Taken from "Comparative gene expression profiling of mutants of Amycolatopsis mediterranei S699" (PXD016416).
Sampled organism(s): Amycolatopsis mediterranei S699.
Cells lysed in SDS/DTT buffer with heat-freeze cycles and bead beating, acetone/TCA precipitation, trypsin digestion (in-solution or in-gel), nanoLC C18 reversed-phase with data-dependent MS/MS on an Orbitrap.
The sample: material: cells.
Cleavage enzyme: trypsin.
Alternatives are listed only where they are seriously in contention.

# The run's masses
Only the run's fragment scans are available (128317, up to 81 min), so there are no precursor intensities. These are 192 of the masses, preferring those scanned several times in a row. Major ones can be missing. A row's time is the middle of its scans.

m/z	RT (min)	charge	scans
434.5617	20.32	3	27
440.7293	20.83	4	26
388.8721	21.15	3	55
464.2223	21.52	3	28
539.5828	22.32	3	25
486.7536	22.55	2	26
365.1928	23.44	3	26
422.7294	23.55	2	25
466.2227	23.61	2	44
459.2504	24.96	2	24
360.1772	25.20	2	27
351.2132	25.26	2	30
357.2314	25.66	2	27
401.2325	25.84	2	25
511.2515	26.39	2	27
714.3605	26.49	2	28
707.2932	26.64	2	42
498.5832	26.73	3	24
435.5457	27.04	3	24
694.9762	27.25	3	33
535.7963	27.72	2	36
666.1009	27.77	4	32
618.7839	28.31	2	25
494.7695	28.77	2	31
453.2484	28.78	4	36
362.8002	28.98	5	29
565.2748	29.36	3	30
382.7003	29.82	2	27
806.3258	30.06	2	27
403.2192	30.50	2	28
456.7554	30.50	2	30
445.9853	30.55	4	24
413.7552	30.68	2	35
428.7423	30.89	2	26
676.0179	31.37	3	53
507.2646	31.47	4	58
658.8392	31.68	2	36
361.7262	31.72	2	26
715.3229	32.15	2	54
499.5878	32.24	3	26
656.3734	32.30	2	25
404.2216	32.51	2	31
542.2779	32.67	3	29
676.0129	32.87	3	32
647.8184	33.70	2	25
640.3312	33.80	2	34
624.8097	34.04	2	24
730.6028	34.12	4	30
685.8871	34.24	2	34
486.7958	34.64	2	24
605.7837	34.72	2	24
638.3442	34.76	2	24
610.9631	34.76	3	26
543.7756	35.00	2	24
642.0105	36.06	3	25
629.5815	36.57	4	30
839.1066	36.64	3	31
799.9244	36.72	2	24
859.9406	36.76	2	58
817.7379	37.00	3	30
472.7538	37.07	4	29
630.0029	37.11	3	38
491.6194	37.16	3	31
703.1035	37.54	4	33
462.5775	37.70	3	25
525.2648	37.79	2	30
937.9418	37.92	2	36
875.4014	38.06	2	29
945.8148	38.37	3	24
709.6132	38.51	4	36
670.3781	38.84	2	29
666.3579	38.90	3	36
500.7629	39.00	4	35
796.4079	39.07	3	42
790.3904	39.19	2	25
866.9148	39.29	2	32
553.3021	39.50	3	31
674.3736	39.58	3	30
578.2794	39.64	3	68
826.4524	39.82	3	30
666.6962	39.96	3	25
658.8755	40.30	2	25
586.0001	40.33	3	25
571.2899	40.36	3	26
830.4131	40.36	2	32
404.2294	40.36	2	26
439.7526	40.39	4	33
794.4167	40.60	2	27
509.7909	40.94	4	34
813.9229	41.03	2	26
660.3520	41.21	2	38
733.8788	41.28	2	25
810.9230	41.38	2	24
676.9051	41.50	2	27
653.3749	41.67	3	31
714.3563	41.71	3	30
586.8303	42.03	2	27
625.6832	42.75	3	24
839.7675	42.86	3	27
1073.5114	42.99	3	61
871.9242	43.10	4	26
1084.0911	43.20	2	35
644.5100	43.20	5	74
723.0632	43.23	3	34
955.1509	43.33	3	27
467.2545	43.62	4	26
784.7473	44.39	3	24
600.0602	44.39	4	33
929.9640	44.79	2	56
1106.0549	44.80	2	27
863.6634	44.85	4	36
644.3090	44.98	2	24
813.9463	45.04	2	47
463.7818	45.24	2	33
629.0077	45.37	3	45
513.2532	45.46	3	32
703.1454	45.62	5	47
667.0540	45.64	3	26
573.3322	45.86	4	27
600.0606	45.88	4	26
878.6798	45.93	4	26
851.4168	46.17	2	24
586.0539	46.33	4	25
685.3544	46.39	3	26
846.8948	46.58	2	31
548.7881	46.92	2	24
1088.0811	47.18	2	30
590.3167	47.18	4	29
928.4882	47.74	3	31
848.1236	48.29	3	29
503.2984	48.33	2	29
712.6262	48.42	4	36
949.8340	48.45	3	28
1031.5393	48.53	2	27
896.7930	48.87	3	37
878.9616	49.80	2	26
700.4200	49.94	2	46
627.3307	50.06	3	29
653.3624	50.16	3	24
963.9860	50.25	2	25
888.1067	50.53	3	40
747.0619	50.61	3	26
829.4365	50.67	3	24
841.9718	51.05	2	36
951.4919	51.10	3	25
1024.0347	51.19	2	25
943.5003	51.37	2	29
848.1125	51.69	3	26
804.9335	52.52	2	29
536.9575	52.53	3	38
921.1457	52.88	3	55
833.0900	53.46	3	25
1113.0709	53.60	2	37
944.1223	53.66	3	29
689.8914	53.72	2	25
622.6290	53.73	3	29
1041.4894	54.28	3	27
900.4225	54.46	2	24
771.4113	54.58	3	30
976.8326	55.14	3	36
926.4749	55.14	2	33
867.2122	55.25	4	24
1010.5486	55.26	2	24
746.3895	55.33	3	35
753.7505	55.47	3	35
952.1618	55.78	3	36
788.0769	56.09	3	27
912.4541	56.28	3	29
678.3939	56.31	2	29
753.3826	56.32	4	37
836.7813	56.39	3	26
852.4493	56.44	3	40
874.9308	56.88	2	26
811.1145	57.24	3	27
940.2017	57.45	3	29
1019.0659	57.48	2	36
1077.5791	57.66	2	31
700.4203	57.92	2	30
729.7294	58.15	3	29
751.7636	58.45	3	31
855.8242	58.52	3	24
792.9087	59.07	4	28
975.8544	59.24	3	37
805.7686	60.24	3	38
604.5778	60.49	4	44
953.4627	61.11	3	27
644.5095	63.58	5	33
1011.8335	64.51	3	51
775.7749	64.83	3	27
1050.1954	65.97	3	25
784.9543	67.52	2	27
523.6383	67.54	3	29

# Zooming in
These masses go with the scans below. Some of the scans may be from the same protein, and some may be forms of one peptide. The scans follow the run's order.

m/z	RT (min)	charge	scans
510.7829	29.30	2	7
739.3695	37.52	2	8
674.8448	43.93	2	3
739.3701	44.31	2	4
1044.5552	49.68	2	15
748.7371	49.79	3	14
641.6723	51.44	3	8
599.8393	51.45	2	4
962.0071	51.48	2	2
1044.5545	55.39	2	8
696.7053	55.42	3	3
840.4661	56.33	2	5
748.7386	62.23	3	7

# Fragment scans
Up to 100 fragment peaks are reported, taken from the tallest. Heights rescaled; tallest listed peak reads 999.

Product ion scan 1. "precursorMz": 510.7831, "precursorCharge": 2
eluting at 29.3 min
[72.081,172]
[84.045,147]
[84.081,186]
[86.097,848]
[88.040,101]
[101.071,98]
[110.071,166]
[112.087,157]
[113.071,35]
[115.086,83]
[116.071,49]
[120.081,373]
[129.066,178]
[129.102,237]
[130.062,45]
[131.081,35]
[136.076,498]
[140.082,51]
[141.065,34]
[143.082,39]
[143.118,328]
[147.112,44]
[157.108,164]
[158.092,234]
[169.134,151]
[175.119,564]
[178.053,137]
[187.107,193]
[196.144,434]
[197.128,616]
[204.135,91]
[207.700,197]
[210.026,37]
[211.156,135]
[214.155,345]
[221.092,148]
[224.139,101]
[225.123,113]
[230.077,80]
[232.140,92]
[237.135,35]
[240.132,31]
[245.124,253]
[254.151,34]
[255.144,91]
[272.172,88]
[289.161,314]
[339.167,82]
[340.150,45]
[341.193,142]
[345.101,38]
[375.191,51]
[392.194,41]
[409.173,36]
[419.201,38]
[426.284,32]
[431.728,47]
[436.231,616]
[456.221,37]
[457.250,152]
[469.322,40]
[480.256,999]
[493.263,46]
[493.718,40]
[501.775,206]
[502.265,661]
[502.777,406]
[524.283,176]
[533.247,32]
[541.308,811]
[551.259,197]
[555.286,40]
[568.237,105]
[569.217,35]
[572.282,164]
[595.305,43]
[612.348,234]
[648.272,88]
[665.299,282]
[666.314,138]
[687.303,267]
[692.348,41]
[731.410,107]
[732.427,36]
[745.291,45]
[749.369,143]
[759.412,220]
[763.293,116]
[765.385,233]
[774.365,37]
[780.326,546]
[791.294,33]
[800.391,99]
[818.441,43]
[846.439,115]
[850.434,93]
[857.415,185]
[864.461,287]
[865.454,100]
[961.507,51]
Proposed peptide: RVVADAFSR
Reliability: 99%
Runners-up: none
From: 3-isopropylmalate dehydrogenase (leuB, A0A9R0U733)
Annotation: V immonium at 72.081, D immonium at 88.040, R-NH3 immonium at 112.087, F immonium at 120.081, y1-H2O at 157.108, y1-NH3 at 158.092, y1 at 175.119, y2-NH3 at 245.124, y3-NH3 at 392.194, b4 at 426.284, y4 at 480.256, prec-H2O 2+ at 501.775, prec-NH3 2+ at 502.265, b5-NH3 at 524.283, b5 at 541.308, b6 at 612.348, y6 at 666.314, b7 at 759.412, y7 at 765.385, b8 at 846.439, y8 at 864.461
Likely co-fragmented peptide: QIDNDFGGR (2+), giving y2 at 232.140, y3 at 289.161, y4 at 436.231, y5 at 551.259, y6 at 665.299, y7 at 780.326

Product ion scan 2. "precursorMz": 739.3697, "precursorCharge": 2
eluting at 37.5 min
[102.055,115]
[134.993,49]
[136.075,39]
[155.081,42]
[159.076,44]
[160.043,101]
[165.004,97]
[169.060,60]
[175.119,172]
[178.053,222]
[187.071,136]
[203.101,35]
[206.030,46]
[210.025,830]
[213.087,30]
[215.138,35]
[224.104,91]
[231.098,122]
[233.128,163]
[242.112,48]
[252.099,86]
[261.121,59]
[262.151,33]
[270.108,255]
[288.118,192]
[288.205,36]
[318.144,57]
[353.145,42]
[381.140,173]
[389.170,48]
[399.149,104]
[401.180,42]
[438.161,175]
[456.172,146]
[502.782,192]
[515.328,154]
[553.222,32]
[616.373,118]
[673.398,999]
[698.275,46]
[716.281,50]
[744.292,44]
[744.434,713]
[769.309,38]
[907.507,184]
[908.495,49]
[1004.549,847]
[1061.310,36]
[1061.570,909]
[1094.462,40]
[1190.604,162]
Proposed peptide: EGTEGPYAGTGGLIR
Reliability: 99%
Runners-up: none
From: 3-isopropylmalate dehydrogenase (leuB, A0A9R0U733)
Annotation: a1 at 102.055, Y immonium at 136.075, int GP at 155.081, a2 at 159.076, b2-H2O at 169.060, y1 at 175.119, b2 at 187.071, int TE-CO at 203.101, int TE-H2O at 213.087, int TE at 231.098, int PY-CO at 233.128, int PY at 261.121, b3-H2O at 270.108, b3 at 288.118, y2 at 288.205, int GPY at 318.144, b4-H2O at 399.149, b5-H2O at 456.172, y10 2+ at 502.782, y5 at 515.328, b6-H2O at 553.222, y6 at 616.373, y7 at 673.398, b7-H2O at 716.281, y8 at 744.434, y9 at 907.507, y10 at 1004.549, y11 at 1061.570, y12 at 1190.604

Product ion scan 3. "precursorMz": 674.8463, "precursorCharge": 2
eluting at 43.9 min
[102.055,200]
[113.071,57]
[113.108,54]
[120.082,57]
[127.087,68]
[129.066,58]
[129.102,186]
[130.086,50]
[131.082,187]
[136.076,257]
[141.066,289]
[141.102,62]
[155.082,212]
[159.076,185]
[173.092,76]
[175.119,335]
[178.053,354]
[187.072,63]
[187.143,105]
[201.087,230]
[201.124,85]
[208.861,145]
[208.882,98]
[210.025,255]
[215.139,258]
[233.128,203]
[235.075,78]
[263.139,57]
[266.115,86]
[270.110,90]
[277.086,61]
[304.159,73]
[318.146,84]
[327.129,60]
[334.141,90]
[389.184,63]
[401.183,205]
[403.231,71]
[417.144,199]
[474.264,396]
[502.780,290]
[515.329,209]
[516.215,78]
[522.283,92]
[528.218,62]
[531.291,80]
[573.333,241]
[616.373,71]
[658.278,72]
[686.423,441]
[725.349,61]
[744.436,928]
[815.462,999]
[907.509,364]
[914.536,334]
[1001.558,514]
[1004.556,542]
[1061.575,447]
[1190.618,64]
Compared with scan 2, this peptide measures about 129.05 Da lighter. Shared peaks include scan 2's y1, y5, y6, y8, y10, y10 2+, y11 and y12. Moved by the same mass: that scan's b3 to 159.076 (b2 here).
Proposed peptide: GTEGPYAGTGGLIR
Reliability: 99%
Runners-up: none
From: 3-isopropylmalate dehydrogenase (leuB, A0A9R0U733)
Annotation: E immonium at 102.055, a2 at 131.082, Y immonium at 136.076, b2-H2O at 141.066, b2 at 159.076, y1 at 175.119, b3-H2O at 270.110, int GPY at 318.146, b4-H2O at 327.129, int GPYA at 389.184, y10 2+ at 502.780, y5 at 515.329, y11-H2O 2+ at 522.283, y11 2+ at 531.291, y6 at 616.373, b7-H2O at 658.278, y8 at 744.436, y10 at 1004.556, y11 at 1061.575, y12 at 1190.618

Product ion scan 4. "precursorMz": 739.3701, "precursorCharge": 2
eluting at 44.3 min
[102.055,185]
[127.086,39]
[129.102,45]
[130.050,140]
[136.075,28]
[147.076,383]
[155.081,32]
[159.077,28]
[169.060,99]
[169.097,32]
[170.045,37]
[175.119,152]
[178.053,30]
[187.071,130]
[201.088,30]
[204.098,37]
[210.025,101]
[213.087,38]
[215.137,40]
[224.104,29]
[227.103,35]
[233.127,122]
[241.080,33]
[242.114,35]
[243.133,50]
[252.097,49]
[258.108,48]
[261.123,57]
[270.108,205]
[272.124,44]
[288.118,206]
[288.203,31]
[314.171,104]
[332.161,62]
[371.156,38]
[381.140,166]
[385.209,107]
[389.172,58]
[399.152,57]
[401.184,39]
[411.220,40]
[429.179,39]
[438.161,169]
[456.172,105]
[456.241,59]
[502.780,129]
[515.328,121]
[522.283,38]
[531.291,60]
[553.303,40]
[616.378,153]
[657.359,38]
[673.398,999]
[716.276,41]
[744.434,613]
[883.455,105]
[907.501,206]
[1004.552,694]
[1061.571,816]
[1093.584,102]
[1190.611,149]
The same precursor as scan 2, but 7 min later. The peaks in common include that scan's y6, y7, y8, y9, y10, y10 2+, y11 and y12.
Proposed peptide: EGTEGPYAGTGGLIR
Reliability: 99%
Runners-up: none
From: 3-isopropylmalate dehydrogenase (leuB, A0A9R0U733)
Annotation: a1 at 102.055, int GP-CO at 127.086, Y immonium at 136.075, int GP at 155.081, a2 at 159.077, b2-H2O at 169.060, y1 at 175.119, b2 at 187.071, int PY-CO at 233.127, int PY at 261.123, b3-H2O at 270.108, b3 at 288.118, y2 at 288.203, int PYA at 332.161, b4-H2O at 399.152, b5-H2O at 456.172, y10 2+ at 502.780, y5 at 515.328, y11-H2O 2+ at 522.283, y11 2+ at 531.291, y6 at 616.378, y7 at 673.398, y8 at 744.434, y9 at 907.501, y10 at 1004.552, y11 at 1061.571, y12 at 1190.611

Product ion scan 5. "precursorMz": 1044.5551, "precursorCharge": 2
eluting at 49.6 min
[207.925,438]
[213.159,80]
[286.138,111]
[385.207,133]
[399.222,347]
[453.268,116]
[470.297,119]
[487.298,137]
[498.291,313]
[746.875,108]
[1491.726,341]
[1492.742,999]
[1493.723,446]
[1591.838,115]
Proposed peptide: VLGEVVPTAEITNYDLGAAR
Reliability: 90%
Runners-up: none
From: 3-isopropylmalate dehydrogenase (leuB, A0A9R0U733)
Annotation: b2 at 213.159, int GEV at 286.138, int GEVV at 385.207, b4 at 399.222, a5 at 470.297, y5 at 487.298, b5 at 498.291

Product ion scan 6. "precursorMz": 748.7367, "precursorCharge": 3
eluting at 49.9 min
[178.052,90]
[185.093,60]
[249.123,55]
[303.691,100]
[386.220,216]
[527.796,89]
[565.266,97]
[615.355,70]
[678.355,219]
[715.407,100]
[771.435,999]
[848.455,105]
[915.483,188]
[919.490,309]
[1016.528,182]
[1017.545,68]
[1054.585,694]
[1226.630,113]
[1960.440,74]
Proposed peptide: QHDAILLGAVGDPSVPSGILER
Reliability: 90%
Runners-up: none
From: 3-isopropylmalate dehydrogenase (leuB, A0A9R0U733)
Annotation: int PS at 185.093, y7 2+ at 386.220, y10 2+ at 527.796, b5 at 565.266, b6 at 678.355, y7 at 771.435, b8 at 848.455, b9 at 919.490, y10 at 1054.585, y12 at 1226.630

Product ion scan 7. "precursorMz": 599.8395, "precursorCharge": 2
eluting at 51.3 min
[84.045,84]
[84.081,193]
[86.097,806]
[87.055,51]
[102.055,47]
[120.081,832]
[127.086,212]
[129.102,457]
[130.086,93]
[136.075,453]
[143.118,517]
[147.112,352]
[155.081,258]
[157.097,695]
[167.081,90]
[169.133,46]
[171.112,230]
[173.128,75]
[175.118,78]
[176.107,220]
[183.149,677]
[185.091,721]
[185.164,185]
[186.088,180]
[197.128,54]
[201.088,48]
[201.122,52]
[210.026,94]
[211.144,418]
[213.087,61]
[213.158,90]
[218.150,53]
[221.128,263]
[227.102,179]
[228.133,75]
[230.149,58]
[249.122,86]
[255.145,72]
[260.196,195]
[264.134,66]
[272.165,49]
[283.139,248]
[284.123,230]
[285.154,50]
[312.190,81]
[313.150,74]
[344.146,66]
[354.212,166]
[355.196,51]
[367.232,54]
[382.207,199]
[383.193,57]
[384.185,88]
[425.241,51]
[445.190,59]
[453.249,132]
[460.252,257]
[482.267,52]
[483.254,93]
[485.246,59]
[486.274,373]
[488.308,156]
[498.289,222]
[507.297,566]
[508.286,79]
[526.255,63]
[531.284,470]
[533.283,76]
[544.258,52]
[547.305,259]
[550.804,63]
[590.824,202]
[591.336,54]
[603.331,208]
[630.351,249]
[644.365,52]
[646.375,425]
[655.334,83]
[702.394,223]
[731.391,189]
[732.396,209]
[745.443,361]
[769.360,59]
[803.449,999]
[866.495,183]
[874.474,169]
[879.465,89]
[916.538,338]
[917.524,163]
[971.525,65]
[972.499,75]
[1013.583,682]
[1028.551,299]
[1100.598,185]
Proposed peptide: GIGPEVVSEALK
Reliability: 98%
Runners-up: none
From: 3-isopropylmalate dehydrogenase (leuB, A0A9R0U733)
Annotation: E-H2O immonium at 84.045, K-NH3 immonium at 84.081, L/I immonium at 86.097, E immonium at 102.055, y1-H2O at 129.102, y1-NH3 at 130.086, a2 at 143.118, y1 at 147.112, b2 at 171.112, b3 at 228.133, y2 at 260.196, int GPE at 284.123, int GPEV at 383.193, int PEVV at 425.241, y9 2+ at 486.274, y5 at 547.305, y6 at 646.375, y7 at 745.443, y10 at 1028.551
Likely co-fragmented peptide: PSPLTVDEVLK (2+), giving b2 at 185.091, y4 at 488.308, y5 at 603.331, y7 at 803.449, y8 at 916.538, y9 at 1013.583

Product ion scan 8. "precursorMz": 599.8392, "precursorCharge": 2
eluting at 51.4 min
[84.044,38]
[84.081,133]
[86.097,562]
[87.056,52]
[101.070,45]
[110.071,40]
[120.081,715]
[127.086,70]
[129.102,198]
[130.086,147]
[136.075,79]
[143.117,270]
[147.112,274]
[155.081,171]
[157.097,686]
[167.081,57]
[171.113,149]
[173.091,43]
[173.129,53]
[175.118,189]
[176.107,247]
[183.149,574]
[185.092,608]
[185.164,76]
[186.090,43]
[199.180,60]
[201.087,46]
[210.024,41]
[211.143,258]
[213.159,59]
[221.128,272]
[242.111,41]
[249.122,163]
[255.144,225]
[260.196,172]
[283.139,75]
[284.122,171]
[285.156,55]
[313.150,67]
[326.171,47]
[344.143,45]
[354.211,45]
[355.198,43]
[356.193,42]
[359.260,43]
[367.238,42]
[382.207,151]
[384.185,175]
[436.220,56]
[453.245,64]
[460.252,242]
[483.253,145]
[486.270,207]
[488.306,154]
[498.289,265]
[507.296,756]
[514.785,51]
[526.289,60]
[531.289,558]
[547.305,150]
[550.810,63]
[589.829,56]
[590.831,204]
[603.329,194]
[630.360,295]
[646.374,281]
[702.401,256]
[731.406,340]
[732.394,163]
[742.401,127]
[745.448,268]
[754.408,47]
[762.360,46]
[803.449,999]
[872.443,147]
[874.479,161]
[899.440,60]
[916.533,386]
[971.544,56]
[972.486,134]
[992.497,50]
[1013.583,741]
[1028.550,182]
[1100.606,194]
The same precursor as scan 7 and at about the same time. Shared peaks include that scan's b2, y1, y2, y5, y6, y7, y9 2+ and y10.
Proposed peptide: GIGPEVVSEALK
Reliability: 99%
Runners-up: none
From: 3-isopropylmalate dehydrogenase (leuB, A0A9R0U733)
Annotation: E-H2O immonium at 84.044, K-NH3 immonium at 84.081, L/I immonium at 86.097, y1-H2O at 129.102, y1-NH3 at 130.086, a2 at 143.117, y1 at 147.112, b2 at 171.113, y2 at 260.196, b5-H2O at 436.220, y9 2+ at 486.270, y10 2+ at 514.785, y5 at 547.305, prec-H2O 2+ at 590.831, y6 at 646.374, y7 at 745.448, y8 at 874.479, y9 at 971.544, y10 at 1028.550
Likely co-fragmented peptide: PSPLTVDEVLK (2+), giving b2 at 185.092, y4 at 488.306, y5 at 603.329, y6 at 702.401, y7 at 803.449, y8 at 916.533, y9 at 1013.583

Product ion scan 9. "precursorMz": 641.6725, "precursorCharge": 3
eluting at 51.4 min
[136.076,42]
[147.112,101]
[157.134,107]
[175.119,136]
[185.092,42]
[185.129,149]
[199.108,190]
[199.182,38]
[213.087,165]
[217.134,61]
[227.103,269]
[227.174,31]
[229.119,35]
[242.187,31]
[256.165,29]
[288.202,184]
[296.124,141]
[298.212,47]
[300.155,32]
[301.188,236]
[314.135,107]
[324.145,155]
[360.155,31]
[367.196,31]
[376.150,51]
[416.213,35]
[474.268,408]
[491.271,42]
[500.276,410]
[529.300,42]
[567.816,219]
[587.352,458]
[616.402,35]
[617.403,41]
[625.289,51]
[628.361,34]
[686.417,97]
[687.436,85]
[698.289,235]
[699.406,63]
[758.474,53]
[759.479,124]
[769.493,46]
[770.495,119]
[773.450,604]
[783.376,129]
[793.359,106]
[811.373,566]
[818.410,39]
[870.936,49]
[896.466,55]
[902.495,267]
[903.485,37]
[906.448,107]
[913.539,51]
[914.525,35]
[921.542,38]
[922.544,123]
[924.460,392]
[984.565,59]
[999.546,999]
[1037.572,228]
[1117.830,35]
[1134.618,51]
Proposed peptide: WHSTGELLPESVLGELR
Reliability: 99%
Runners-up: none
From: 3-isopropylmalate dehydrogenase (leuB, A0A9R0U733)
Annotation: y1 at 175.119, int PE-CO at 199.108, int LL-CO at 199.182, int PE at 227.103, int LL at 227.174, y2 at 288.202, int PES-H2O at 296.124, int GEL at 300.155, int PES at 314.135, b2 at 324.145, y4 at 474.268, y9-H2O 2+ at 491.271, y9 2+ at 500.276, y5 at 587.352, y6 at 686.417, b6 at 698.289, y7 at 773.450, a7 at 783.376, b7-H2O at 793.359, b7 at 811.373, b15 2+ at 818.410, a8 at 896.466, y8 at 902.495, b8-H2O at 906.448, b8 at 924.460, y9 at 999.546

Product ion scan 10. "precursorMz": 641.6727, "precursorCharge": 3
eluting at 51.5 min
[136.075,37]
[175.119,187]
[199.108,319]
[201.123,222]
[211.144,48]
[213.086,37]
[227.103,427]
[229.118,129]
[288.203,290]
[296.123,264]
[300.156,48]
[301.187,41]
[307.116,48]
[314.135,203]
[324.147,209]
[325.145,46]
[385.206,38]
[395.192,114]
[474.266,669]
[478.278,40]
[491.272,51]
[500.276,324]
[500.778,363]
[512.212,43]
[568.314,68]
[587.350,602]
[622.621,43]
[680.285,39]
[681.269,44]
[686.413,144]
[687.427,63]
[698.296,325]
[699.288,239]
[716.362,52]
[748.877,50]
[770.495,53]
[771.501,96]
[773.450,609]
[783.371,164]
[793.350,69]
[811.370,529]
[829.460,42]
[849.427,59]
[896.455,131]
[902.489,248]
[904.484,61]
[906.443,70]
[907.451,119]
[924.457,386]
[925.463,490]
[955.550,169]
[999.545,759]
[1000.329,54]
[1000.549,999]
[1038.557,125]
The same precursor as scan 9 and at about the same time. Recurring here: scan 9's y2, y4, y5, y6, y7, y8, y9 and y9 2+.
Proposed peptide: WHSTGELLPESVLGELR
Reliability: 99%
Runners-up: none
From: 3-isopropylmalate dehydrogenase (leuB, A0A9R0U733)
Annotation: y1 at 175.119, int PE-CO at 199.108, int LP at 211.144, int PE at 227.103, y2 at 288.203, int PES-H2O at 296.123, int GEL at 300.156, int PES at 314.135, b2 at 324.147, y4 at 474.266, y9-H2O 2+ at 491.272, y9 2+ at 500.276, y9 2+ 13C at 500.778, y5 at 587.350, y6 at 686.413, b13-H2O 2+ at 716.362, y7 at 773.450, b7 at 811.370, a8 at 896.455, y8 at 902.489, b8-H2O at 906.443, b8 at 924.457, y9 at 999.545

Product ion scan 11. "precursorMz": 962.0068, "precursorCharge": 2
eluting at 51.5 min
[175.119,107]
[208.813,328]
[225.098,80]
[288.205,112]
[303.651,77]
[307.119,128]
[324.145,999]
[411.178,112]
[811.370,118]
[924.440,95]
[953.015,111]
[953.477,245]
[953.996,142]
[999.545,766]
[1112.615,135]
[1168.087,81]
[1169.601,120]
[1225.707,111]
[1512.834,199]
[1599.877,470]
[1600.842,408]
Same neutral mass as scan 10, at another charge and at about the same time. Shared peaks include that scan's b2, b7, b8, y1, y2 and y9.
Proposed peptide: WHSTGELLPESVLGELR
Reliability: 90%
Runners-up: none
From: 3-isopropylmalate dehydrogenase (leuB, A0A9R0U733)
Annotation: y1 at 175.119, int HS at 225.098, y2 at 288.205, b2 at 324.145, b3 at 411.178, b7 at 811.370, b8 at 924.440, prec-H2O 2+ at 953.015, prec-NH3 2+ at 953.477, y9 at 999.545, y10 at 1112.615, y11 at 1225.707, y14 at 1512.834, y15 at 1599.877

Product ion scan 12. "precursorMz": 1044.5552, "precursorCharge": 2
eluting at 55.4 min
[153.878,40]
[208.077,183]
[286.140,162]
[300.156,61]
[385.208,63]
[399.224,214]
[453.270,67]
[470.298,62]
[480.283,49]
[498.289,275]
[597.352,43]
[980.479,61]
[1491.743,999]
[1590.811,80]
Proposed peptide: VLGEVVPTAEITNYDLGAAR
Reliability: 60%
Runners-up: none
From: 3-isopropylmalate dehydrogenase (leuB, A0A9R0U733), if the peptide is right
Annotation: int GEV at 286.140, int LGE at 300.156, int GEVV at 385.208, b4 at 399.224, a5 at 470.298, b5-H2O at 480.283, b5 at 498.289, y9 at 980.479, y14 at 1491.743, y15 at 1590.811

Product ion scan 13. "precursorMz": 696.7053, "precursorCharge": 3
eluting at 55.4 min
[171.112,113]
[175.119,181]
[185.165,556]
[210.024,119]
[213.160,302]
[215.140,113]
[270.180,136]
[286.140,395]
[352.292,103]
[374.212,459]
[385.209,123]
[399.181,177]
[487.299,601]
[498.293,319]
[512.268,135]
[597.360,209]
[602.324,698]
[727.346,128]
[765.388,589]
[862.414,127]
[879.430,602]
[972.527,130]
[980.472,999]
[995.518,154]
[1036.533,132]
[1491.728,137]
The same neutral mass as scan 5, in a different charge state, but 6 min later. The peaks in common include that scan's b2, b5 and y5.
Proposed peptide: VLGEVVPTAEITNYDLGAAR
Reliability: 99%
Runners-up: none
From: 3-isopropylmalate dehydrogenase (leuB, A0A9R0U733)
Annotation: int LG at 171.112, y1 at 175.119, a2 at 185.165, b2 at 213.160, int IT at 215.140, b3 at 270.180, int GEV at 286.140, y4 at 374.212, int GEVV at 385.209, y5 at 487.299, b5 at 498.293, int PTAEI at 512.268, b6 at 597.360, y6 at 602.324, y7 at 765.388, y8 at 879.430, y9 at 980.472, y14 at 1491.728

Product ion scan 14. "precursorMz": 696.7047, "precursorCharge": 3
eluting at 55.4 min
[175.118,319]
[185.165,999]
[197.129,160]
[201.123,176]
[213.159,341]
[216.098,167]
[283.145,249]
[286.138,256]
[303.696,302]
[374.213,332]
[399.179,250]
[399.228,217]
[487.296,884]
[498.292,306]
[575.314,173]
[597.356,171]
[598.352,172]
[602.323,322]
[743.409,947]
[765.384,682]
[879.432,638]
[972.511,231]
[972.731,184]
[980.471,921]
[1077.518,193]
The same precursor as scan 13 and at about the same time. The peaks in common include scan 13's b6, y1, y4, y5, y6, y7, y8 and y9.
Proposed peptide: VLGEVVPTAEITNYDLGAAR
Reliability: 99%
Runners-up: none
From: 3-isopropylmalate dehydrogenase (leuB, A0A9R0U733)
Annotation: y1 at 175.118, a2 at 185.165, int VP at 197.129, b2 at 213.159, int TN at 216.098, int GEV at 286.138, y4 at 374.213, y5 at 487.296, b5 at 498.292, b6 at 597.356, y6 at 602.323, y7 at 765.384, y8 at 879.432, y9 at 980.471

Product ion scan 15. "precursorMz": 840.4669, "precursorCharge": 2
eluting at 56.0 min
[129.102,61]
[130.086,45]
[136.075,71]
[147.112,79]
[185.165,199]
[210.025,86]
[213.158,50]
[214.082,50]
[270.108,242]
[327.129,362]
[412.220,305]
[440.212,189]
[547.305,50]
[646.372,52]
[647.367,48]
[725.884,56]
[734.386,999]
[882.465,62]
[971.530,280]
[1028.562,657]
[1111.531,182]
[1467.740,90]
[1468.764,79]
Against scan 7, the neutral mass is about 481.25 Da heavier. Recurring here: scan 7's y1, y5, y6 and y10.
Proposed peptide: VIPGDGIGPEVVSEALK
Reliability: 90%
Runners-up: none
From: 3-isopropylmalate dehydrogenase (leuB, A0A9R0U733)
Annotation: y1-H2O at 129.102, y1-NH3 at 130.086, y1 at 147.112, a2 at 185.165, b2 at 213.158, int PGD at 270.108, int PGDG at 327.129, int PGDGI at 440.212, y5 at 547.305, y6 at 646.372, y15-NH3 2+ at 725.884, y15 2+ at 734.386, y9 at 971.530, y10 at 1028.562, y15 at 1467.740

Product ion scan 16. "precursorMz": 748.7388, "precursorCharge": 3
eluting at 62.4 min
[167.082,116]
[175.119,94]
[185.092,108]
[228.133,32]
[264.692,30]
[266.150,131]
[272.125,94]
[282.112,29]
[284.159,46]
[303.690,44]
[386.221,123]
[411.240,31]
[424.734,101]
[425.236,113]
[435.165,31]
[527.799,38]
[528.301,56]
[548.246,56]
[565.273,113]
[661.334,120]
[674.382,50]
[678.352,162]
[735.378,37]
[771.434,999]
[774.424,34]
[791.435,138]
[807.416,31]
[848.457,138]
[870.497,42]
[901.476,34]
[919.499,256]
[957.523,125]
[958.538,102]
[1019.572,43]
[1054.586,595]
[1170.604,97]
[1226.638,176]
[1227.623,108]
The same precursor as scan 6, but 12 min later. The peaks in common include scan 6's b6, b8, b9, y7, y7 2+, y10, y10 2+ and y12.
Proposed peptide: QHDAILLGAVGDPSVPSGILER
Reliability: 99%
Runners-up: none
From: 3-isopropylmalate dehydrogenase (leuB, A0A9R0U733)
Annotation: int PS-H2O at 167.082, y1 at 175.119, int PS at 185.092, int GAV at 228.133, int PSV-H2O at 266.150, int VGD at 272.125, int PSV at 284.159, y7 2+ at 386.221, b8 2+ at 424.734, b4-NH3 at 435.165, y10 2+ at 527.799, b5-NH3 at 548.246, b5 at 565.273, b6-NH3 at 661.334, y6 at 674.382, b6 at 678.352, y7 at 771.434, b7 at 791.435, b8 at 848.457, y8 at 870.497, b9-H2O at 901.476, b9 at 919.499, y9 at 957.523, y10 at 1054.586, y12 at 1226.638

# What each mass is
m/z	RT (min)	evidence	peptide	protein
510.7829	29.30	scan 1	RVVADAFSR	leuB
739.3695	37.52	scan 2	EGTEGPYAGTGGLIR	leuB
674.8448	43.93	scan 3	GTEGPYAGTGGLIR	leuB
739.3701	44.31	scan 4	EGTEGPYAGTGGLIR	leuB
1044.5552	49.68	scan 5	VLGEVVPTAEITNYDLGAAR	leuB
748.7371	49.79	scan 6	QHDAILLGAVGDPSVPSGILER	leuB
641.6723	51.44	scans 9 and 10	WHSTGELLPESVLGELR	leuB
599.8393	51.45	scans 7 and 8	GIGPEVVSEALK	leuB
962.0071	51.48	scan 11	WHSTGELLPESVLGELR	leuB
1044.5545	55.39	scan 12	VLGEVVPTAEITNYDLGAAR (uncertain)	leuB, if the peptide is right
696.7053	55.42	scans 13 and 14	VLGEVVPTAEITNYDLGAAR	leuB
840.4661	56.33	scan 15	VIPGDGIGPEVVSEALK	leuB
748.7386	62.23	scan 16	QHDAILLGAVGDPSVPSGILER	leuB

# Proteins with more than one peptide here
- Scans 1, 2, 3, 4, 5, 6, 7, 8, 9, 10, 11, 13, 14, 15 and 16: 8 peptides of 3-isopropylmalate dehydrogenase (leuB, A0A9R0U733). These scans cover residues 5-80, 122-136 and 157-165 of its 345 residues. Scan 12 may belong here too.